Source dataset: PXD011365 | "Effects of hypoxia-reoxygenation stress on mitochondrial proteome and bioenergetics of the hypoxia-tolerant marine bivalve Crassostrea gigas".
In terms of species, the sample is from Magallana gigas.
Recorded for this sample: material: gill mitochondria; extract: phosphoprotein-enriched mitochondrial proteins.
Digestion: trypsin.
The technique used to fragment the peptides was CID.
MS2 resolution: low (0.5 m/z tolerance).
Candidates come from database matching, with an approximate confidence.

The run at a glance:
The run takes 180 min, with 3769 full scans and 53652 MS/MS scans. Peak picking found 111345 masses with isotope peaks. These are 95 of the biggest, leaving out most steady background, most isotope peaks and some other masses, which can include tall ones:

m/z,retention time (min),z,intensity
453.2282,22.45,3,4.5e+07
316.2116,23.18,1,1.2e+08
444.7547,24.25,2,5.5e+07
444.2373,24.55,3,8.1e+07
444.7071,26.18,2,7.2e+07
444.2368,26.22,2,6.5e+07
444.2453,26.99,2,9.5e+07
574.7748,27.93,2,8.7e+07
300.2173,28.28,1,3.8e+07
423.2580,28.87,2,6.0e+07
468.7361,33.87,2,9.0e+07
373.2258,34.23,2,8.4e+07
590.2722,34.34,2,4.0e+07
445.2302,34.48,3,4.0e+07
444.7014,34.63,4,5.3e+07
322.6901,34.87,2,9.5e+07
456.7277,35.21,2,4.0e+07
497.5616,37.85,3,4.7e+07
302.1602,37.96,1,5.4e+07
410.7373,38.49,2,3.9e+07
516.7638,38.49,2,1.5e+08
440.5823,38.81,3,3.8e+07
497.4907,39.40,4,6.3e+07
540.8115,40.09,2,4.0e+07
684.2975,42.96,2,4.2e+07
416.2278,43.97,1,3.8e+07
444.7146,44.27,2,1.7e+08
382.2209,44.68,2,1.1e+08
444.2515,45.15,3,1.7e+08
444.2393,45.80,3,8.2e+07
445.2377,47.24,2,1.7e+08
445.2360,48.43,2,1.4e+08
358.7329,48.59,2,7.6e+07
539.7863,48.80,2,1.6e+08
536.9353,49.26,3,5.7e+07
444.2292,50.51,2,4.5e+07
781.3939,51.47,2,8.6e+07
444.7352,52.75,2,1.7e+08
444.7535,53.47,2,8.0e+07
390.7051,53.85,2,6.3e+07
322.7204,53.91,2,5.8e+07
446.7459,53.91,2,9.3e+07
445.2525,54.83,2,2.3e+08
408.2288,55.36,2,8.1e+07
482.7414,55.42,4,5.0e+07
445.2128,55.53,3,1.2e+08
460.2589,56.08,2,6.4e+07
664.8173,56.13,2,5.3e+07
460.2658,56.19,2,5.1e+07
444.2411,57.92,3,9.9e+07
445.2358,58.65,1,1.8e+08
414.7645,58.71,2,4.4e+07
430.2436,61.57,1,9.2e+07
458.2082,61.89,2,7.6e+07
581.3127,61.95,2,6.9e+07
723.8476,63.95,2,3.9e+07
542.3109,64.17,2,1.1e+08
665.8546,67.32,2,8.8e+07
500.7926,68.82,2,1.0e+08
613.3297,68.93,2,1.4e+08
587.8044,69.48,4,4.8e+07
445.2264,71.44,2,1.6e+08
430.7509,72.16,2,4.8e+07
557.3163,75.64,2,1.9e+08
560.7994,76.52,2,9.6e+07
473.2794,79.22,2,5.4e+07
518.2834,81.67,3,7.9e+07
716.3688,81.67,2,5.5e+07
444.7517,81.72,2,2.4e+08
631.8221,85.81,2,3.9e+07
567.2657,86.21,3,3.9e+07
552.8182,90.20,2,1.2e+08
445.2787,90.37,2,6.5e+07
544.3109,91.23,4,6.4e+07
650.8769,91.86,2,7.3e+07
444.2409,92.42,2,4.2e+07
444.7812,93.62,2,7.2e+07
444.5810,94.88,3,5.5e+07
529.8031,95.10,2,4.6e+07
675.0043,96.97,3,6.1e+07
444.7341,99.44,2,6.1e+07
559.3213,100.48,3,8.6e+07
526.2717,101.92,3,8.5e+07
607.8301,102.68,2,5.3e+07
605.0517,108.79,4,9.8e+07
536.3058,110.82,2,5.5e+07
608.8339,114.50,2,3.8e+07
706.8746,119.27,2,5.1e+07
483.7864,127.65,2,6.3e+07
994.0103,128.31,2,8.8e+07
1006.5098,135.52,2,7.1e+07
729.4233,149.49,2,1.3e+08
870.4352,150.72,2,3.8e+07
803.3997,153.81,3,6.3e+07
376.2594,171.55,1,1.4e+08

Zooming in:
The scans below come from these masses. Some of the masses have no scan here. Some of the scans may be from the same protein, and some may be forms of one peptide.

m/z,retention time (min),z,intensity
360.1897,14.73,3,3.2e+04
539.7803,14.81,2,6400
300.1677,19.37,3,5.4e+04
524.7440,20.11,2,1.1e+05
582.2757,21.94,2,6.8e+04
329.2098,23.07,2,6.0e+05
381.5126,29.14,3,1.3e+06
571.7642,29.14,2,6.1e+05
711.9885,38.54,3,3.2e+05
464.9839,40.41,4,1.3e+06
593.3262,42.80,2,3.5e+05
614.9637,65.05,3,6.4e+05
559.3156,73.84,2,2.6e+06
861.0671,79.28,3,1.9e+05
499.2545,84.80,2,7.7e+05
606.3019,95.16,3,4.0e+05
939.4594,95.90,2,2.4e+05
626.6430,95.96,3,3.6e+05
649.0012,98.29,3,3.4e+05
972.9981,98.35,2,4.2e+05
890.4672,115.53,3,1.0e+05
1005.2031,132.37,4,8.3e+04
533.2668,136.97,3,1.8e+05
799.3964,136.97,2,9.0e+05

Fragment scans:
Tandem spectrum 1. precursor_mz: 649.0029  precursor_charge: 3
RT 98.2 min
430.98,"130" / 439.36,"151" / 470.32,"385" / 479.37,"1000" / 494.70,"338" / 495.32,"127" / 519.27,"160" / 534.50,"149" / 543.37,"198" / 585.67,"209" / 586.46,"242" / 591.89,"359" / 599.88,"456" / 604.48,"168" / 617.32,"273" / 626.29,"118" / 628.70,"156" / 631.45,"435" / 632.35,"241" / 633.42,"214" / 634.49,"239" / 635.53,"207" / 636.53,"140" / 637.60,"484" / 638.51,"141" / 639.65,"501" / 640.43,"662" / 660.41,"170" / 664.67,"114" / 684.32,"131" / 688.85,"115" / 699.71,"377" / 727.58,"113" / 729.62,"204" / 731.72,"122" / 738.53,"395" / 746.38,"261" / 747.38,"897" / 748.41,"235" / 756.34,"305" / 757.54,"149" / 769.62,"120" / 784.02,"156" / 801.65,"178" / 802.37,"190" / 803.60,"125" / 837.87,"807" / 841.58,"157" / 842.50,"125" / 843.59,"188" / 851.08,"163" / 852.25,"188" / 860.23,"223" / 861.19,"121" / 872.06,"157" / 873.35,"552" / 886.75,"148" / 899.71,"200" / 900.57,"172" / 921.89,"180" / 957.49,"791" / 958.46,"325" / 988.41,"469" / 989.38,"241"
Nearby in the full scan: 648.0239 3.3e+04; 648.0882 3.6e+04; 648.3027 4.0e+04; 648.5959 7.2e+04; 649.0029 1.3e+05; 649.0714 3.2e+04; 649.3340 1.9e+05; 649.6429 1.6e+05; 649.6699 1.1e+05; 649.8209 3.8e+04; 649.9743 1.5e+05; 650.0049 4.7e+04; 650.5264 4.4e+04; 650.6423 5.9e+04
Identified fragments: 660.41 [y6], 747.38 [y7 +S], 957.49 [y9 +PI], 479.37 [y9^2], 738.53 [y13^2], 470.32 [b5], 617.32 [b6 +F], 746.38 [b7 +E], 988.41 [b9 +NQ], 494.70 [b9^2], 599.88 [b11^2 +PI], 543.37 [b10^2 or y10^2], 748.41 [y7 M+1], 958.46 [y9 M+1], 989.38 [b9 M+1]
Rank 1: IEGGIFENQPISEEGVVK
Estimated confidence: 0.99
Protein: LIM domain and actin-binding protein 1 (CGI_10012729, K1QT91, Magallana gigas)

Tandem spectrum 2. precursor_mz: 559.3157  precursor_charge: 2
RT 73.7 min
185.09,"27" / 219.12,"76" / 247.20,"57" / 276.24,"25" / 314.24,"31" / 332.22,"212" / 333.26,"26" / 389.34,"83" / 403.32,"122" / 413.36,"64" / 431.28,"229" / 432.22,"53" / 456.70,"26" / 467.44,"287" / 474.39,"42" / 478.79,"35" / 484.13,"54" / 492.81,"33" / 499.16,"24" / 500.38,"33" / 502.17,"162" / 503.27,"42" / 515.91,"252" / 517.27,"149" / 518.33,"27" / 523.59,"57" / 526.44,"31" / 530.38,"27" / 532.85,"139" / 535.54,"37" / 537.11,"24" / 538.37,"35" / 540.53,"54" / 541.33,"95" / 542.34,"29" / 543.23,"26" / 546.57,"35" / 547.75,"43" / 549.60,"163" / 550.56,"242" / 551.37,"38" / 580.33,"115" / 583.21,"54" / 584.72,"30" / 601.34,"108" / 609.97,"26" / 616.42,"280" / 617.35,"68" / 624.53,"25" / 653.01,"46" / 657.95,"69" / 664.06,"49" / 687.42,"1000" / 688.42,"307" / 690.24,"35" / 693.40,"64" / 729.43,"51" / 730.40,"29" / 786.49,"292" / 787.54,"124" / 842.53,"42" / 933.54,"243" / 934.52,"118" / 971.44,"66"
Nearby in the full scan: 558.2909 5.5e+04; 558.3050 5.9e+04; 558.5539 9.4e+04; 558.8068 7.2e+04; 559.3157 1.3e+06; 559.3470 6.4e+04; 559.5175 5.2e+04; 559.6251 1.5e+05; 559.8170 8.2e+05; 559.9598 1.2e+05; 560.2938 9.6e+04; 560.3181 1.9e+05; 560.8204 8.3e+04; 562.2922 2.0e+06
Identified fragments: 276.24 [y2 +EK], 389.34 [y3 +L], 517.27 [y4 +Q], 616.42 [y5 +V], 687.42 [y6 +A], 786.49 [y7 +V], 933.54 [y8 +F], 467.44 [y8^2], 515.91 [y9^2 +P], 185.09 [b2 +SP], 332.22 [b3 +F], 431.28 [b4 +V], 502.17 [b5 +A], 601.34 [b6 +V], 729.43 [b7 +Q], 842.53 [b8 +L], 500.38 [y4-NH3], 314.24 [b3-H2O], 403.32 [a4], 550.56 [parent-H2O^2], 432.22 [b4 M+1], 503.27 [b5 M+1], 518.33 [y4 M+1], 617.35 [y5 M+1], 688.42 [y6 M+1], 730.40 [b7 M+1], 787.54 [y7 M+1], 934.52 [y8 M+1]
Rank 1: SPFVAVQLEK
Estimated confidence: 0.99
Protein: LIM domain and actin-binding protein 1 (CGI_10012729, K1QT91, Magallana gigas)

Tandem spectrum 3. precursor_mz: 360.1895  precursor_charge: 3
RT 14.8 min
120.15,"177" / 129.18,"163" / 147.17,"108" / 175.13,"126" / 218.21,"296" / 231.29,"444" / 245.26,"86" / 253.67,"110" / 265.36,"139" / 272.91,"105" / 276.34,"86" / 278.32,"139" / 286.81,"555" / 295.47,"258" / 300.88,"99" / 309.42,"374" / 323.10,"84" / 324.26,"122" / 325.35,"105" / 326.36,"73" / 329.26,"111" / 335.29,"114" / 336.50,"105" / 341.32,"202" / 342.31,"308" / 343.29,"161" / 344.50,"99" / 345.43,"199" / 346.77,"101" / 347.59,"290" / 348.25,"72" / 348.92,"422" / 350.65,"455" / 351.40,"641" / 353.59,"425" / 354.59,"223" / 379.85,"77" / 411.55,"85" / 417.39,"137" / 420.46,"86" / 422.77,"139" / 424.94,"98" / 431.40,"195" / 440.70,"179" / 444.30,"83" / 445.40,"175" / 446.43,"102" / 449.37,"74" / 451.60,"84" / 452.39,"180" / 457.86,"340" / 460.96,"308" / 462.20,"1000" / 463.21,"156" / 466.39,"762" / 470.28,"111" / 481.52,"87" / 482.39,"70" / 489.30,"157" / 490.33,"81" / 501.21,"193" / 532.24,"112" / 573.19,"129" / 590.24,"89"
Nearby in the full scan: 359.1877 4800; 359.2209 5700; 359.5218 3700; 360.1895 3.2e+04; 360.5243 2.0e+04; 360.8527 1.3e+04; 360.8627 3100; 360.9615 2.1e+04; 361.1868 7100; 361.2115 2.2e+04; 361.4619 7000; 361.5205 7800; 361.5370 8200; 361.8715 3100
Identified fragments: 147.17 [y1 +K], 218.21 [y2 +A], 462.20 [y4 +DE], 590.24 [y5 +Q], 345.43 [y6^2 +V], 466.39 [y8^2 +KN], 276.34 [b2 +FK], 489.30 [b4 +NV], 245.26 [b4^2], 309.42 [b5^2 +Q], 431.40 [b7^2 +DE], 120.15 [imm. F], 463.21 [y4 M+1]
Rank 1: FKNVQDEAK
Estimated confidence: 0.99
Protein: LIM domain and actin-binding protein 1 (CGI_10012729, K1QT91, Magallana gigas)

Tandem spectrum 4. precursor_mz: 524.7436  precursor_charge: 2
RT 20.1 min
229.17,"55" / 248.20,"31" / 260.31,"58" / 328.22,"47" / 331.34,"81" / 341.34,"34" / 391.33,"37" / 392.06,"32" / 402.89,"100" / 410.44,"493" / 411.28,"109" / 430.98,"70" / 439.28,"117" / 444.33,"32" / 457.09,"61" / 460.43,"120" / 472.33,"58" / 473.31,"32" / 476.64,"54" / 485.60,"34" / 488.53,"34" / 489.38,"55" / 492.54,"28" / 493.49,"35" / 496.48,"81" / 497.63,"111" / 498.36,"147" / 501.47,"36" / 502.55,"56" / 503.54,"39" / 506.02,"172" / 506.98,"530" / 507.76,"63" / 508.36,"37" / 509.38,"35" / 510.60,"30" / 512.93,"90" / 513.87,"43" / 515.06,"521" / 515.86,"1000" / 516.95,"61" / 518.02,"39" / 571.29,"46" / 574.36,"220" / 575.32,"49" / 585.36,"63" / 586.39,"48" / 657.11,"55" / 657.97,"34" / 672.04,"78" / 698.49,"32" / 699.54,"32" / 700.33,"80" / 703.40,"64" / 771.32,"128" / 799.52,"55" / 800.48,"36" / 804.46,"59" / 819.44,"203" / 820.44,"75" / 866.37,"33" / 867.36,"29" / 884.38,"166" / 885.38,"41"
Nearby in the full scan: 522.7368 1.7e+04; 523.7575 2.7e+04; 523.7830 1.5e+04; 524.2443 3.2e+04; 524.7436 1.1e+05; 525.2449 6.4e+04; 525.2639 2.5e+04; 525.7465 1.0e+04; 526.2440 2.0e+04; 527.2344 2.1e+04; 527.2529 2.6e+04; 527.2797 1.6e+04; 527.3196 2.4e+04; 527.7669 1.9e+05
Identified fragments: 260.31 [y2 +LK], 331.34 [y3 +A], 460.43 [y4 +E], 574.36 [y5 +N], 703.40 [y6 +E], 804.46 [y7 +T], 402.89 [y7^2], 328.22 [b3-H2O], 571.29 [b5-H2O], 700.33 [b6-H2O], 771.32 [b7-H2O], 884.38 [b8-H2O], 515.86 [parent-H2O^2], 575.32 [y5 M+1]
Rank 1: EDTENEALK
Estimated confidence: 0.95
Protein: 15 kDa selenoprotein (A0A8W8HSY3, Magallana gigas)

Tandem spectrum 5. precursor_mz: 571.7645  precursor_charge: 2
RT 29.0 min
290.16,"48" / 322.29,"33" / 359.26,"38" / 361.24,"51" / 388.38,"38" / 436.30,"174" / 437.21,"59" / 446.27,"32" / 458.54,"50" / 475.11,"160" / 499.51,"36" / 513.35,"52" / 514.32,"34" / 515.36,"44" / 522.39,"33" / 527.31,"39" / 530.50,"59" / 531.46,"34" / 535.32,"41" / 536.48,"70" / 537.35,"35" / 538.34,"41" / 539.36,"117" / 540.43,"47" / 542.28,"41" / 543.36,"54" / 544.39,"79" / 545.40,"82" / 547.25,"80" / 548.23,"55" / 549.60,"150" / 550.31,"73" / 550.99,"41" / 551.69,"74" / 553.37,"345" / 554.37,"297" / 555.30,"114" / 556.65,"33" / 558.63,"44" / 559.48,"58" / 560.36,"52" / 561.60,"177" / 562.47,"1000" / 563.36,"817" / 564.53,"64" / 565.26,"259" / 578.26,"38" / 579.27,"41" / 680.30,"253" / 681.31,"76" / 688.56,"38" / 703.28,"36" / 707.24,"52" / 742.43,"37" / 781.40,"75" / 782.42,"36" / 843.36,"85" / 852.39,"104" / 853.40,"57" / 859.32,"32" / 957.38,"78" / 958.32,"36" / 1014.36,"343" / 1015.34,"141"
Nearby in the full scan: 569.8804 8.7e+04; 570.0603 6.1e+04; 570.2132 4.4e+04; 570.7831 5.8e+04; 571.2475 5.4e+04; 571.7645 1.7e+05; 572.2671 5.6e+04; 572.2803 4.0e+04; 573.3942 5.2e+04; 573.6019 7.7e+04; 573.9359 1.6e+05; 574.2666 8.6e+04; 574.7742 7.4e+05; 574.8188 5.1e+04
Identified fragments: 436.30 [y4], 565.26 [y5 +E], 680.30 [y6 +D], 843.36 [y7 +Y], 957.38 [y8 +N], 1014.36 [y9 +G], 578.26 [b5], 707.24 [b6 +E], 361.24 [y3-H2O], 547.25 [y5-H2O], 446.27 [b4-NH3], 562.47 [parent-H2O^2], 437.21 [y4 M+1], 681.31 [y6 M+1], 958.32 [y8 M+1], 1015.34 [y9 M+1]
Rank 1: KGNYDEGFGR
Estimated confidence: 0.99
Protein: LIM domain and actin-binding protein 1 (CGI_10012729, K1QT91, Magallana gigas)

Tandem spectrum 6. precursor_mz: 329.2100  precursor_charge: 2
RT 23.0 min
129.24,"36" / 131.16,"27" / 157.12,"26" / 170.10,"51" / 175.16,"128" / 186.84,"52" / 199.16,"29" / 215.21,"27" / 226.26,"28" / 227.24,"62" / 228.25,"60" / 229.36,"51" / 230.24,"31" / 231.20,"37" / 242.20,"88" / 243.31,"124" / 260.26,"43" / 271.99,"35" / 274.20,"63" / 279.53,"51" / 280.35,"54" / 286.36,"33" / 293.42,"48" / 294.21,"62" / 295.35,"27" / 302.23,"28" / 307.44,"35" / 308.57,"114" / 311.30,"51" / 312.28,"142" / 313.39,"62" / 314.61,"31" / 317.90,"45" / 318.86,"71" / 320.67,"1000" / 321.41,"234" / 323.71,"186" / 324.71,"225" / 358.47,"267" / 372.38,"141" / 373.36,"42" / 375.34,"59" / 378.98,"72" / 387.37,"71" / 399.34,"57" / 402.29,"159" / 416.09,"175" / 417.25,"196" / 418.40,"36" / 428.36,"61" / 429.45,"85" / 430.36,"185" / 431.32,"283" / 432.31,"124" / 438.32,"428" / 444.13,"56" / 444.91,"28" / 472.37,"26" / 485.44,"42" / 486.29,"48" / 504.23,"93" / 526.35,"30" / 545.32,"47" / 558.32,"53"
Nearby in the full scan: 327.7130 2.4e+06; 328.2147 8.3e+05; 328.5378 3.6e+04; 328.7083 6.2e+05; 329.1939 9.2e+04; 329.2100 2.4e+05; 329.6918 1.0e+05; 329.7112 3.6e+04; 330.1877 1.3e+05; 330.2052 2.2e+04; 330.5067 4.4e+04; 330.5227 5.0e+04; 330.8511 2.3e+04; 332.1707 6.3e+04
Identified fragments: no assignments
Rank 1: no reliable match

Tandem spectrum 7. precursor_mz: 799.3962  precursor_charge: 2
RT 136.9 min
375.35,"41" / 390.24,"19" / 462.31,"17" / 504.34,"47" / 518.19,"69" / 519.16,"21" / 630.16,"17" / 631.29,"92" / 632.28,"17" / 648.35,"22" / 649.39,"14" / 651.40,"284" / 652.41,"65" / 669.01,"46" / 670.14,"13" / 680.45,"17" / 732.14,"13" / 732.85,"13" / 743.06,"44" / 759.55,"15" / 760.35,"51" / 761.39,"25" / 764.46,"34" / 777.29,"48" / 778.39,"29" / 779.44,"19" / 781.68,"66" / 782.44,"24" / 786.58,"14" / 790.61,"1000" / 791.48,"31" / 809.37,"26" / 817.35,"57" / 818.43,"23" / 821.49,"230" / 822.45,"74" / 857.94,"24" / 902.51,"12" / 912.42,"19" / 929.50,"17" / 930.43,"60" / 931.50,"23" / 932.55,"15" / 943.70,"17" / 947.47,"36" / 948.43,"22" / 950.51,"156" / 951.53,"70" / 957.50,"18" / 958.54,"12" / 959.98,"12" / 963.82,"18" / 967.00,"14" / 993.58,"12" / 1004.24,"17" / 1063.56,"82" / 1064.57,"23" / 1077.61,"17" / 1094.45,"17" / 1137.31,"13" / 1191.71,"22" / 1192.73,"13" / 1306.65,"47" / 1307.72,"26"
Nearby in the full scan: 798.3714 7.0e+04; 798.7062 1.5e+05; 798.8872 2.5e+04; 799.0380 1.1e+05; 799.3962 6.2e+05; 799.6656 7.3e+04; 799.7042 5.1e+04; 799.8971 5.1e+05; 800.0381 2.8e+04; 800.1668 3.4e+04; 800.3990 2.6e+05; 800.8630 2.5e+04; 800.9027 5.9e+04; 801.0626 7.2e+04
Identified fragments: 375.35 [y3 +SIR], 504.34 [y4 +E], 651.40 [y5 +F], 764.46 [y6 +I], 821.49 [y7 +G], 950.51 [y8 +E], 1063.56 [y9 +L], 1191.71 [y10 +Q], 1306.65 [y11 +D], 648.35 [b5], 777.29 [b6 +E], 947.47 [b8 +GI], 518.19 [b4-NH3], 631.29 [b5-NH3], 760.35 [b6-NH3], 817.35 [b7-NH3], 930.43 [b8-NH3], 790.61 [parent-H2O^2], 519.16 [b4-NH3 M+1], 632.28 [b5-NH3 M+1], 652.41 [y5 M+1], 761.39 [b6-NH3 M+1], 778.39 [b6 M+1], 818.43 [b7-NH3 M+1], 822.45 [y7 M+1], 931.50 [b8-NH3 M+1], 948.43 [b8 M+1], 951.53 [y8 M+1], 1064.57 [y9 M+1], 1192.73 [y10 M+1], 1307.72 [y11 M+1]
Rank 1: QYDQLEGIFESIR
Estimated confidence: 0.99
Protein: FAD-binding PCMH-type domain-containing protein (A0A8W8LPV0, Magallana gigas)

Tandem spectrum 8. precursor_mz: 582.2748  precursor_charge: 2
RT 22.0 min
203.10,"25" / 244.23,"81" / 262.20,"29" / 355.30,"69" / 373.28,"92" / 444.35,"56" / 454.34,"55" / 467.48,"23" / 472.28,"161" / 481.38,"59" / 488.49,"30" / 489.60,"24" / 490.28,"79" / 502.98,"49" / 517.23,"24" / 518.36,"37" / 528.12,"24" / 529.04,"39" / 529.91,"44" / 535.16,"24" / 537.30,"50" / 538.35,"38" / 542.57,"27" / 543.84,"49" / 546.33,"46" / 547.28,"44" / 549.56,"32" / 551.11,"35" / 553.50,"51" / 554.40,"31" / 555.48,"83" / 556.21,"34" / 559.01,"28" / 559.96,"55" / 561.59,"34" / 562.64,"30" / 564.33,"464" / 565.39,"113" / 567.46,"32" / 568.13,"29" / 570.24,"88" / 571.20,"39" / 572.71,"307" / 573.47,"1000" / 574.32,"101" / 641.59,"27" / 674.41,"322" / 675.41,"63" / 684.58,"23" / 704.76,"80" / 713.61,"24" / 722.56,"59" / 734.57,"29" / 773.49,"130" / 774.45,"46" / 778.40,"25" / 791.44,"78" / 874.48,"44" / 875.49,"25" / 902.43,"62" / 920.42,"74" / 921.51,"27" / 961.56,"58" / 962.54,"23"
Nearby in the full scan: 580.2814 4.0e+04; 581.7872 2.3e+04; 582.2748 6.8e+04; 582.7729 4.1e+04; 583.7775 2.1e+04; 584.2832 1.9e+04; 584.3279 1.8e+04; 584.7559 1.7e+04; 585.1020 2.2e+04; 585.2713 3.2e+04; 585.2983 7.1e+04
Identified fragments: 244.23 [y2 +PK], 373.28 [y3 +E], 444.35 [y4 +A], 674.41 [y6 +TE], 773.49 [y7 +V], 874.48 [y8 +T], 961.56 [y9 +S], 203.10 [b2 +SD], 490.28 [b5 +STV], 791.44 [b8 +TEA], 920.42 [b9 +E], 355.30 [y3-H2O], 472.28 [b5-H2O], 902.43 [b9-H2O], 262.20 [a3], 675.41 [y6 M+1], 774.45 [y7 M+1], 875.49 [y8 M+1], 921.51 [b9 M+1], 962.54 [y9 M+1]
Rank 1: SDSTVTEAEPK
Estimated confidence: 0.99
Protein: PDZ domain-containing protein (A0A8W8IEU5, Magallana gigas)

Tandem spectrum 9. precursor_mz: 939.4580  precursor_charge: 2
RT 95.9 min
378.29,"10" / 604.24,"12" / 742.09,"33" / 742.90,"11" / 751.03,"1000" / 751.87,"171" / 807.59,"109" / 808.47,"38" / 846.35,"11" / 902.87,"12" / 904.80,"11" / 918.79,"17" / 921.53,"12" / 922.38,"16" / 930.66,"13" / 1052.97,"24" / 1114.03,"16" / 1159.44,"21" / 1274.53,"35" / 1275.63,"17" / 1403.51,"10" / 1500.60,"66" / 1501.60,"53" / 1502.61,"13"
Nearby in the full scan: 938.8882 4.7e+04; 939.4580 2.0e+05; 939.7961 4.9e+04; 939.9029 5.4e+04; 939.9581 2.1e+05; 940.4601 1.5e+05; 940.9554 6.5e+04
Identified fragments: 846.35 [y7], 1159.44 [y10 +GQQ], 1500.60 [y13 +PEN[Deamidated]], 751.03 [y13^2], 807.59 [y14^2 +I], 1403.51 [b12], 1501.60 [y13 M+1]
Rank 1: TYIPEN[Deamidated]GQQLEESIQK
Estimated confidence: 0.90
Protein: FAD-binding PCMH-type domain-containing protein (A0A8W8LPV0, Magallana gigas)

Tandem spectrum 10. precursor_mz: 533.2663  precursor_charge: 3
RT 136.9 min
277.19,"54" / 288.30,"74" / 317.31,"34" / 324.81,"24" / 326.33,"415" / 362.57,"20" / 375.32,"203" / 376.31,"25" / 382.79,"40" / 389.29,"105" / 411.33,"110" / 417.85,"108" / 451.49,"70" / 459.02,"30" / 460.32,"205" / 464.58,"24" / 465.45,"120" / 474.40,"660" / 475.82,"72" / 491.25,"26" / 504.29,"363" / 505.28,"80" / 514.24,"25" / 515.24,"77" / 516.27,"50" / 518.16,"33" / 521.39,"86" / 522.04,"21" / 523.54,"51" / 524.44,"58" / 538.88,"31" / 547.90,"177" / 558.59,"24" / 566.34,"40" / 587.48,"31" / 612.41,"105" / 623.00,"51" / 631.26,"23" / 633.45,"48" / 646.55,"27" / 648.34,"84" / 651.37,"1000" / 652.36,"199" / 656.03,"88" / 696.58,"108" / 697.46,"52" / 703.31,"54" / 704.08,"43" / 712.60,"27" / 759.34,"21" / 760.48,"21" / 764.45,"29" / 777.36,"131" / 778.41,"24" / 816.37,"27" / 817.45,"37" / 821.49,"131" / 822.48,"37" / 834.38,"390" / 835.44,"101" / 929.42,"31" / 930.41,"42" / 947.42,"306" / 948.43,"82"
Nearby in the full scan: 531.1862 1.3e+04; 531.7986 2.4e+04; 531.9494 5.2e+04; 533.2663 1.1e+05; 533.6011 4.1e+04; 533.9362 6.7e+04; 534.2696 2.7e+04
The same neutral mass as scan 7, at another charge and at about the same time. Recurring here: scan 7's b5, b6, b8, y3, y4, y5, y6 and y7.
Identified fragments: 288.30 [y2 +IR], 375.32 [y3 +S], 504.29 [y4 +E], 651.37 [y5 +F], 326.33 [y5^2], 764.45 [y6 +I], 382.79 [y6^2], 821.49 [y7 +G], 411.33 [y7^2], 475.82 [y8^2 +E], 648.34 [b5], 777.36 [b6 +E], 389.29 [b6^2], 834.38 [b7 +G], 417.85 [b7^2], 947.42 [b8 +I], 474.40 [b8^2], 547.90 [b9^2 +F], 612.41 [b10^2 +E], 656.03 [b11^2 +S], 518.16 [b4-NH3], 631.26 [b5-NH3], 759.34 [b6-H2O], 816.37 [b7-H2O], 929.42 [b8-H2O], 465.45 [b8-H2O^2], 376.31 [y3 M+1], 505.28 [y4 M+1], 652.36 [y5 M+1], 778.41 [b6 M+1], 822.48 [y7 M+1], 835.44 [b7 M+1], 948.43 [b8 M+1]
Rank 1: QYDQLEGIFESIR
Estimated confidence: 0.99
Protein: FAD-binding PCMH-type domain-containing protein (A0A8W8LPV0, Magallana gigas)

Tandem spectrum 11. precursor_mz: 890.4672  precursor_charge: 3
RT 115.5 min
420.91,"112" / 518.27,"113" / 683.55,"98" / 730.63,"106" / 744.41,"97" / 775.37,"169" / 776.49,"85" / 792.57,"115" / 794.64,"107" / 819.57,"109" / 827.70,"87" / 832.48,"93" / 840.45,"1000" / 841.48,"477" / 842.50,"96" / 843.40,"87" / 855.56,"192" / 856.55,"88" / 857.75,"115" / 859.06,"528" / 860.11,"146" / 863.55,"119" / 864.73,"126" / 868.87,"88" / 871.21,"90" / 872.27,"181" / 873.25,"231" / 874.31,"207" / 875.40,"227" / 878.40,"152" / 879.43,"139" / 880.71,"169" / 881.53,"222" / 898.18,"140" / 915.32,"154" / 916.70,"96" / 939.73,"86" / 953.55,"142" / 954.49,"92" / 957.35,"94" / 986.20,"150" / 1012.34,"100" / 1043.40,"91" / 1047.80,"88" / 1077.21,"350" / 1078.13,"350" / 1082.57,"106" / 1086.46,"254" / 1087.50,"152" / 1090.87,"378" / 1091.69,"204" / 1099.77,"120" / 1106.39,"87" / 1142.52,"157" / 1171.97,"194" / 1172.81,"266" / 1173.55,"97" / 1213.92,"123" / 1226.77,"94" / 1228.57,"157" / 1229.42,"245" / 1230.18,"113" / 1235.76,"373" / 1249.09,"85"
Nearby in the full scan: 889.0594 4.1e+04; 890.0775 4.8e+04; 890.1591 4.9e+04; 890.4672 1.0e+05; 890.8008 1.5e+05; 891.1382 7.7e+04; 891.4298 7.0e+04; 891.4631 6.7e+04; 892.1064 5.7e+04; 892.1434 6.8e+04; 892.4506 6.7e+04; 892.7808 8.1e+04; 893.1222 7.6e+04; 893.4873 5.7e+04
Identified fragments: 840.45 [y7], 953.55 [y8 +I], 1082.57 [y9 +E], 792.57 [y13^2], 1090.87 [y18^2], 1228.57 [y20^2 +IY], 1086.46 [b9], 730.63 [b12^2 +PLY], 794.64 [b13^2 +Q], 859.06 [b14^2 +E], 1106.39 [b19^2], 841.48 [y7 M+1], 954.49 [y8 M+1], 1087.50 [b9 M+1]
Rank 1: NVIYPDRVEPLYQEIPNAVHFR
Estimated confidence: 0.90
Protein: FAD-binding PCMH-type domain-containing protein (A0A8W8LPV0, Magallana gigas)

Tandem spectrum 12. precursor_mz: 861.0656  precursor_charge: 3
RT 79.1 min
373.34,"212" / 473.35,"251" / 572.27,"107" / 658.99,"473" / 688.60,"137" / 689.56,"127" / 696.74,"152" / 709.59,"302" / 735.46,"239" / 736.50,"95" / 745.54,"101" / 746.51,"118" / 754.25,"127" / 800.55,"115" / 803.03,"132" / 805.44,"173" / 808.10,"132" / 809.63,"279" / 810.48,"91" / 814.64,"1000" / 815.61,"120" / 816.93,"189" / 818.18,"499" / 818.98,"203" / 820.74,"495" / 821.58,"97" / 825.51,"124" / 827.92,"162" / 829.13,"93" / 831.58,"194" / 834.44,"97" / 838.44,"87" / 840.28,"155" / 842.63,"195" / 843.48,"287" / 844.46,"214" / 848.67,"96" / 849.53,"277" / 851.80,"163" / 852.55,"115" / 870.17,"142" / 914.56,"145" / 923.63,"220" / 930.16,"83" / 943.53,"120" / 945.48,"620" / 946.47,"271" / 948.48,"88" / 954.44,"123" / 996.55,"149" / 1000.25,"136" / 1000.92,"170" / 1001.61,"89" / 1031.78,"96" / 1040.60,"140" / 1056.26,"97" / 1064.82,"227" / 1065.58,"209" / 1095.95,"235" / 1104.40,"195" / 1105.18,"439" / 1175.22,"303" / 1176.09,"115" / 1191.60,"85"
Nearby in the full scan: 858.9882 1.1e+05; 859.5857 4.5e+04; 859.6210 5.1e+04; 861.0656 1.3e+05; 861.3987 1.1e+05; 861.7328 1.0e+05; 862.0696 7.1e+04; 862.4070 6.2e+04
Identified fragments: no assignments
Rank 1: none found

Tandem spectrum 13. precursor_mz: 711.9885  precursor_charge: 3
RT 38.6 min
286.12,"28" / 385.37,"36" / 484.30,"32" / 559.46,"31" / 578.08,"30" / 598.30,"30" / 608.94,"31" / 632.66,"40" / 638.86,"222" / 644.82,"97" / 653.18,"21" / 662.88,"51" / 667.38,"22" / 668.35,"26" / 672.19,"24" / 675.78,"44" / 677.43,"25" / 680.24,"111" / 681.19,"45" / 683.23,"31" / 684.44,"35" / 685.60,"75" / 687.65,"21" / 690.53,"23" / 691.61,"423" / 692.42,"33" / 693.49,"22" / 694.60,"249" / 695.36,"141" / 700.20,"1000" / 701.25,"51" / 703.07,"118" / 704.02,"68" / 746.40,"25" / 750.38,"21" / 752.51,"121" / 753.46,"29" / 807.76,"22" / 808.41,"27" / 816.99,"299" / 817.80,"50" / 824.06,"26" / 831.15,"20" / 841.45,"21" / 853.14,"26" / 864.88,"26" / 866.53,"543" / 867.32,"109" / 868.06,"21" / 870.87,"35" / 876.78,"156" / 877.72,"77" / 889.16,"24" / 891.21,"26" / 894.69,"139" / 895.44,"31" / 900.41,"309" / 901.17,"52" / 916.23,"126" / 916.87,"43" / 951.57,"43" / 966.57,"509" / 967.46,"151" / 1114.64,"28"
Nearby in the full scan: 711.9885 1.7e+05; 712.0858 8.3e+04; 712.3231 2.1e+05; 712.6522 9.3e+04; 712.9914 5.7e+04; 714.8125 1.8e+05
Identified fragments: 559.46 [y10^2], 608.94 [y11^2 +V], 694.60 [y13^2 +GD], 752.51 [y14^2 +N[Deamidated]], 816.99 [y15^2 +E], 866.53 [y16^2 +V], 916.23 [y17^2 +V], 966.57 [y18^2 +T], 644.82 [y18^3], 638.86 [y18-H2O^3], 286.12 [b3-H2O], 484.30 [b5-H2O], 900.41 [b9-H2O]
Rank 1: TTTVVEN[Deamidated]GDVSHESQESSAR
Estimated confidence: 0.98
Protein: LIM domain and actin-binding protein 1 (CGI_10012729, K1QT91, Magallana gigas)

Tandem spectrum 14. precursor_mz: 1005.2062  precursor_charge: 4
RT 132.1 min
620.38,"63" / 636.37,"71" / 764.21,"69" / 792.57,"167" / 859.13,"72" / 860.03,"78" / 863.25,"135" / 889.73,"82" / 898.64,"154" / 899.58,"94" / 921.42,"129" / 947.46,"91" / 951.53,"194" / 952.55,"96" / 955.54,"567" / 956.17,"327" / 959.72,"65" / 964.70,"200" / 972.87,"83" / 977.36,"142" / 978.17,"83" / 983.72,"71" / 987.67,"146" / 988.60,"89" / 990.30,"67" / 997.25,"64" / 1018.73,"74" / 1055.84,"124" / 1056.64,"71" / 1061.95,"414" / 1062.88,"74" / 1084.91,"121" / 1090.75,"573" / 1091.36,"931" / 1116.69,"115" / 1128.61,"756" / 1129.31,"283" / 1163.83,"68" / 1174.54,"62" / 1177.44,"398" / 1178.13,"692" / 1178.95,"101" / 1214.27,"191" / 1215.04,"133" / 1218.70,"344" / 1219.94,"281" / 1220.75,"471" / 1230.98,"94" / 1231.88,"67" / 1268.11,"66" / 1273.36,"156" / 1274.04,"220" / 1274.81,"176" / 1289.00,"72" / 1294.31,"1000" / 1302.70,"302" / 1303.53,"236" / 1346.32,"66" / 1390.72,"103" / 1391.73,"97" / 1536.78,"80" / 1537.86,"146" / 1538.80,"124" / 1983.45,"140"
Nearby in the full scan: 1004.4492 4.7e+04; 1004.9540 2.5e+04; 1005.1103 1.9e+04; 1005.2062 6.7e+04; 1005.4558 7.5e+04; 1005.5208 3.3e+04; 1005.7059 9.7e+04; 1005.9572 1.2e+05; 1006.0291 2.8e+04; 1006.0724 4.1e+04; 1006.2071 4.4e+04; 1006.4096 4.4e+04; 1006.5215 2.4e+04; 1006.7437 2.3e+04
Identified fragments: no assignments
Rank 1: unassigned

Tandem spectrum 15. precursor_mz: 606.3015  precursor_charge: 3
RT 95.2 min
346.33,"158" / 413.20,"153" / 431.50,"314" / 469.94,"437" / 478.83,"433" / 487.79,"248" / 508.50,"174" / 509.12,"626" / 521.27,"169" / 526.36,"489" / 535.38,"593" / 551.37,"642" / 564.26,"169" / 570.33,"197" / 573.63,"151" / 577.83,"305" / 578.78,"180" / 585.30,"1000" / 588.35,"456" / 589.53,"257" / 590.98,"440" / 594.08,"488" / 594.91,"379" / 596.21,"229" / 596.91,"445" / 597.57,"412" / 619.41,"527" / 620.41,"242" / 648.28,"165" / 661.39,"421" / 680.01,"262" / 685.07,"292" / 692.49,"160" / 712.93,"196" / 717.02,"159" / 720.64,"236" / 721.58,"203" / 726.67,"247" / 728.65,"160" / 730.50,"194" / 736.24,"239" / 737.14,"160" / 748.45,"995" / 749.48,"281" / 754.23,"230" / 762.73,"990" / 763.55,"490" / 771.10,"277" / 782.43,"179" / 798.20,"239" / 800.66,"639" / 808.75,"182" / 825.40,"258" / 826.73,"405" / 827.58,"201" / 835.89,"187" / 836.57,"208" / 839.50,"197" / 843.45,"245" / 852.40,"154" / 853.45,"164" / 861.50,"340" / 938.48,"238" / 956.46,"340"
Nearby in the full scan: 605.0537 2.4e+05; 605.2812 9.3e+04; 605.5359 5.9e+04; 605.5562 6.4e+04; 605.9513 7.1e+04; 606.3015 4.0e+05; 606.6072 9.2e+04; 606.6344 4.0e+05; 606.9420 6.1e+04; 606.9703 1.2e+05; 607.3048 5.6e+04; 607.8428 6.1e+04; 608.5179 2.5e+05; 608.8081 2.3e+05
Identified fragments: 346.33 [y3 +QAK], 619.41 [y5 +C[Carbamidomethyl]L], 748.45 [y6 +E], 861.50 [y7 +L], 431.50 [y7^2], 487.79 [y8^2 +L], 771.10 [y13^2], 843.45 [b7], 956.46 [b8 +L], 478.83 [b8^2], 535.38 [b9^2 +L], 680.01 [b11^2 +EC[Carbamidomethyl]], 800.66 [b13^2 +LQ], 620.41 [y5 M+1], 749.48 [y6 M+1]
Rank 1: EFEHQTALLEC[Carbamidomethyl]LQAK
Estimated confidence: 0.99
Protein: FAD-binding PCMH-type domain-containing protein (A0A8W8LPV0, Magallana gigas)

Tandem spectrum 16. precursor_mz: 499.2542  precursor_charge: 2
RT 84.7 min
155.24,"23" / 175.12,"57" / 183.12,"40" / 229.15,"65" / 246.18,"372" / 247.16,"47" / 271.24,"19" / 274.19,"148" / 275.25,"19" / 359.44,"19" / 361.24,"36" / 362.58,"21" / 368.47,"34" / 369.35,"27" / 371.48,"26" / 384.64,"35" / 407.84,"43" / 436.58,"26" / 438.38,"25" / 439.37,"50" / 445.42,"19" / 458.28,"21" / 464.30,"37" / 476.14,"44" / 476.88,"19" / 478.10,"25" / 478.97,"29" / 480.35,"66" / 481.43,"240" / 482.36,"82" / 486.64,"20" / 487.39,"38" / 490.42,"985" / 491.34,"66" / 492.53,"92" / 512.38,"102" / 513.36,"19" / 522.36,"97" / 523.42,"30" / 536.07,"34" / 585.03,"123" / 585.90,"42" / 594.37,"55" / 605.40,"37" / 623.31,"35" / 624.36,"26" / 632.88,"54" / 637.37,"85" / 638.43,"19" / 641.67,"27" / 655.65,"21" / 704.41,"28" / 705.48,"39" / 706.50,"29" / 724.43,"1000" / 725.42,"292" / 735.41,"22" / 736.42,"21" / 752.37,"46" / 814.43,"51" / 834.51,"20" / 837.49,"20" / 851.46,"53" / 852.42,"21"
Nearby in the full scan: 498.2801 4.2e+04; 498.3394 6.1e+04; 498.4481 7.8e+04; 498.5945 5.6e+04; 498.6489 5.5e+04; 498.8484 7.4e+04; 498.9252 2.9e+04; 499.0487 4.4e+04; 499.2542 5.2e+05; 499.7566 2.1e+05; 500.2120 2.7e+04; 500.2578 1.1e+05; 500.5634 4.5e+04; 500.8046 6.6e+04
Identified fragments: 522.36 [y4], 637.37 [y5 +D], 724.43 [y6 +S], 837.49 [y7 +L], 274.19 [b2 +C[Carbamidomethyl]L], 361.24 [b3 +S], 476.14 [b4 +D], 752.37 [b6 +YL], 851.46 [b7 +V], 229.15 [y2-NH3], 458.28 [b4-H2O], 246.18 [y2 or a2], 490.42 [parent-H2O^2], 523.42 [y4 M+1], 638.43 [y5 M+1], 725.42 [y6 M+1], 852.42 [b7 M+1]
Rank 1: C[Carbamidomethyl]LSDYLVK
Estimated confidence: 0.99
Protein: FAD-binding PCMH-type domain-containing protein (A0A8W8LPV0, Magallana gigas)

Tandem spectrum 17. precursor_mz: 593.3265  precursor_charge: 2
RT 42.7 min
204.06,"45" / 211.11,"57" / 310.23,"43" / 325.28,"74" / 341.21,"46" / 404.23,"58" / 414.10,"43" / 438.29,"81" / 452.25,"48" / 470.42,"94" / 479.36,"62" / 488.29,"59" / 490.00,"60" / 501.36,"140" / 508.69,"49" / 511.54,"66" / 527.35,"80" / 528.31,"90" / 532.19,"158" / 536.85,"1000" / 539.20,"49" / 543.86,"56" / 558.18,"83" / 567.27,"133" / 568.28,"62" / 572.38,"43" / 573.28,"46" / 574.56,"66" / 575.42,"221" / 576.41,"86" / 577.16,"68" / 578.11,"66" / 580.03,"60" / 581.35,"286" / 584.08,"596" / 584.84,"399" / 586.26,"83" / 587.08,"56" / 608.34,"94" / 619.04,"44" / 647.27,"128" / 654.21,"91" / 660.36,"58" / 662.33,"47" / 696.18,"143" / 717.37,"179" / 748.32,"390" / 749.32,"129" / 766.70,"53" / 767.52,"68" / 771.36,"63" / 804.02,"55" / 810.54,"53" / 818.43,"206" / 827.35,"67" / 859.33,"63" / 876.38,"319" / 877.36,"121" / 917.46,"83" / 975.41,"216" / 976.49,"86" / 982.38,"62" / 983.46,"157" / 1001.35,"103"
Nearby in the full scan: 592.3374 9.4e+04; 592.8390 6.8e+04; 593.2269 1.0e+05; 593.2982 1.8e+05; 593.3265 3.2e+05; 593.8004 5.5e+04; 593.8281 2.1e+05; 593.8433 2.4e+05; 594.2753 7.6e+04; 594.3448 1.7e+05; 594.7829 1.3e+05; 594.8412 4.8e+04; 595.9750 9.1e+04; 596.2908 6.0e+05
Identified fragments: 532.19 [y5], 647.27 [y6 +D], 748.32 [y7 +T], 876.38 [y8 +Q], 975.41 [y9 +V], 488.29 [y9^2], 536.85 [y10^2 +P], 211.11 [b2 +LP], 310.23 [b3 +V], 438.29 [b4 +Q], 539.20 [b5 +T], 654.21 [b6 +D], 859.33 [y8-NH3], 584.08 [parent-H2O^2], 749.32 [y7 M+1], 877.36 [y8 M+1], 976.49 [y9 M+1]
Rank 1: LPVQTDSQGLK
Estimated confidence: 0.99
Protein: Agmatinase, mitochondrial (CGI_10012293, K1Q8V9, Magallana gigas)

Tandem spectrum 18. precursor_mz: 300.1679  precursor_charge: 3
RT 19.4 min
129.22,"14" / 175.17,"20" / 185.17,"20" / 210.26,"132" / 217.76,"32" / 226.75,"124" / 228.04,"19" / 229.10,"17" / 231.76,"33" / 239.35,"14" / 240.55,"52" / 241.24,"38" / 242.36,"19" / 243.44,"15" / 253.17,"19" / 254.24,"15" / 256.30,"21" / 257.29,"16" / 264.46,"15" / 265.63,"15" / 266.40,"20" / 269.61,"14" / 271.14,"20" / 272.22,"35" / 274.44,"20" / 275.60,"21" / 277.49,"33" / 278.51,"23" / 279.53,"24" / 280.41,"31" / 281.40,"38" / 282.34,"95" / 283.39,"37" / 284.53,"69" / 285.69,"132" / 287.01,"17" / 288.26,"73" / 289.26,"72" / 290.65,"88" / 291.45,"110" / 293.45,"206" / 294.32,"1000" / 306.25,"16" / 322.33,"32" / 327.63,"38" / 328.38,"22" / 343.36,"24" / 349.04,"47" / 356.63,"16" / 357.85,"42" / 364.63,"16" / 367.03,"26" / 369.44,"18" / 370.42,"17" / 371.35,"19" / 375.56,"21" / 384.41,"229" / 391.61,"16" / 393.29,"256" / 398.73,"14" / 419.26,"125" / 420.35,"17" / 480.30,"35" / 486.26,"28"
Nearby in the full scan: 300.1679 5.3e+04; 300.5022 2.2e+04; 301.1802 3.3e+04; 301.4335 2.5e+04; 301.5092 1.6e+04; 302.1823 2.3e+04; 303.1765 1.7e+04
Identified fragments: 175.17 [y1 +R], 419.26 [y3 +PF], 210.26 [y3^2], 393.29 [y7^2], 480.30 [b5], 384.41 [y7-H2O^2], 420.35 [y3 M+1]
Rank 1: IAHGTPFR
Estimated confidence: 0.98
Protein: Agmatinase, mitochondrial (CGI_10012293, K1Q8V9, Magallana gigas)

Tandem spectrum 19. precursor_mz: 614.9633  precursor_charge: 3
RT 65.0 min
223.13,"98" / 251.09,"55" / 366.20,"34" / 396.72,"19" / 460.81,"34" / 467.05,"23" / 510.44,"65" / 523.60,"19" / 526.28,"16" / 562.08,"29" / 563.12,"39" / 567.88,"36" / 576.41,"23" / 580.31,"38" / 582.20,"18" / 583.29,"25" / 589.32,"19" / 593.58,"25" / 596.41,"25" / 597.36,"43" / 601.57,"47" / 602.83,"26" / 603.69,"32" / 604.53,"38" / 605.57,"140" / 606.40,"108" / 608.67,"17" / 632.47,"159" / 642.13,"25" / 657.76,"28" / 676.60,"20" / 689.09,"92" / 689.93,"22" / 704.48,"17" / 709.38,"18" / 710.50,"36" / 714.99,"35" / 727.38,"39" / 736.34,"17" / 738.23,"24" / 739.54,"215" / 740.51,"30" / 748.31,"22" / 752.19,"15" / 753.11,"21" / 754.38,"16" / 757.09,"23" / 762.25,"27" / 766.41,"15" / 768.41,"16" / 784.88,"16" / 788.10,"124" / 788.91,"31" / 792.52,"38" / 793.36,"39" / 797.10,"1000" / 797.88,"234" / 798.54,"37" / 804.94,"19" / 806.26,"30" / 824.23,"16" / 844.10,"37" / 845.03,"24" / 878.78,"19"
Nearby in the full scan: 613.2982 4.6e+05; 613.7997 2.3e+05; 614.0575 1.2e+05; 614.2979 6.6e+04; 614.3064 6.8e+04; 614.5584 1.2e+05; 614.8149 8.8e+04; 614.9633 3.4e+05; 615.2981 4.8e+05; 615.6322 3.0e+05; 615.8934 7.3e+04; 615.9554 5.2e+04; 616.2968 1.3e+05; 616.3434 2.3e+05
Identified fragments: 792.52 [y7], 460.81 [y8^2 +K], 510.44 [y9^2 +V], 567.88 [y10^2 +D], 632.47 [y11^2 +E], 689.09 [y12^2 +L], 739.54 [y13^2 +T], 797.10 [y14^2 +D], 251.09 [b2 +SY], 366.20 [b3 +D], 580.31 [b5 +TL], 788.10 [y14-H2O^2], 223.13 [a2]
Rank 1: SYDTLEDVKPEQGYAK
Estimated confidence: 0.99
Protein: LIM domain and actin-binding protein 1 (CGI_10012729, K1QT91, Magallana gigas)

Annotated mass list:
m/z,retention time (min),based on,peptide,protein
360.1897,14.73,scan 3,FKNVQDEAK,LIM domain and actin-binding protein 1 (K1QT91)
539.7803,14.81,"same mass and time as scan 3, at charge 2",FKNVQDEAK,LIM domain and actin-binding protein 1 (K1QT91)
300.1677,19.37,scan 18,IAHGTPFR,"Agmatinase, mitochondrial (K1Q8V9)"
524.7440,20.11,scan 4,EDTENEALK,15 kDa selenoprotein (A0A8W8HSY3)
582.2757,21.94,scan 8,SDSTVTEAEPK,PDZ domain-containing protein (A0A8W8IEU5)
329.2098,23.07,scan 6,unlabelled,-
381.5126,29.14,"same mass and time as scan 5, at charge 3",KGNYDEGFGR,LIM domain and actin-binding protein 1 (K1QT91)
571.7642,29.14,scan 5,KGNYDEGFGR,LIM domain and actin-binding protein 1 (K1QT91)
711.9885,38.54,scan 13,TTTVVEN[Deamidated]GDVSHESQESSAR,LIM domain and actin-binding protein 1 (K1QT91)
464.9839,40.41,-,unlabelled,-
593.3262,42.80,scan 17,LPVQTDSQGLK,"Agmatinase, mitochondrial (K1Q8V9)"
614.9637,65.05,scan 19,SYDTLEDVKPEQGYAK,LIM domain and actin-binding protein 1 (K1QT91)
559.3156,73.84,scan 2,SPFVAVQLEK,LIM domain and actin-binding protein 1 (K1QT91)
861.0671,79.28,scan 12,unlabelled,-
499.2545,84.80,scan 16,C[Carbamidomethyl]LSDYLVK,FAD-binding PCMH-type domain-containing protein (A0A8W8LPV0)
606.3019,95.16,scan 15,EFEHQTALLEC[Carbamidomethyl]LQAK,FAD-binding PCMH-type domain-containing protein (A0A8W8LPV0)
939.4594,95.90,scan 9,TYIPEN[Deamidated]GQQLEESIQK,FAD-binding PCMH-type domain-containing protein (A0A8W8LPV0)
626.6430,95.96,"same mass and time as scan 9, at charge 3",TYIPEN[Deamidated]GQQLEESIQK,FAD-binding PCMH-type domain-containing protein (A0A8W8LPV0)
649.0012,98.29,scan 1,IEGGIFENQPISEEGVVK,LIM domain and actin-binding protein 1 (K1QT91)
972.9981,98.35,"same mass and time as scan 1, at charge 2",IEGGIFENQPISEEGVVK,LIM domain and actin-binding protein 1 (K1QT91)
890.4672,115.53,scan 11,NVIYPDRVEPLYQEIPNAVHFR,FAD-binding PCMH-type domain-containing protein (A0A8W8LPV0)
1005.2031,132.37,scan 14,unlabelled,-
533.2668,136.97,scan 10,QYDQLEGIFESIR,FAD-binding PCMH-type domain-containing protein (A0A8W8LPV0)
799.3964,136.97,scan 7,QYDQLEGIFESIR,FAD-binding PCMH-type domain-containing protein (A0A8W8LPV0)

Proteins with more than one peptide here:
- Scans 1, 2, 3, 5, 13 and 19: 6 peptides of LIM domain and actin-binding protein 1 (CGI_10012729, K1QT91, Magallana gigas). These scans cover residues 598-617, 712-745, 1166-1174, 1285-1294 and 1354-1363 of its 1387 residues.
- Scans 7, 9, 10, 11, 15 and 16: 5 peptides of FAD-binding PCMH-type domain-containing protein (A0A8W8LPV0, Magallana gigas). These scans cover residues 50-65, 124-138, 282-289, 448-469 and 584-596 of its 635 residues.
- Scans 17 and 18: 2 peptides of Agmatinase, mitochondrial (CGI_10012293, K1Q8V9, Magallana gigas). These scans cover residues 44-54 and 181-188 of its 335 residues.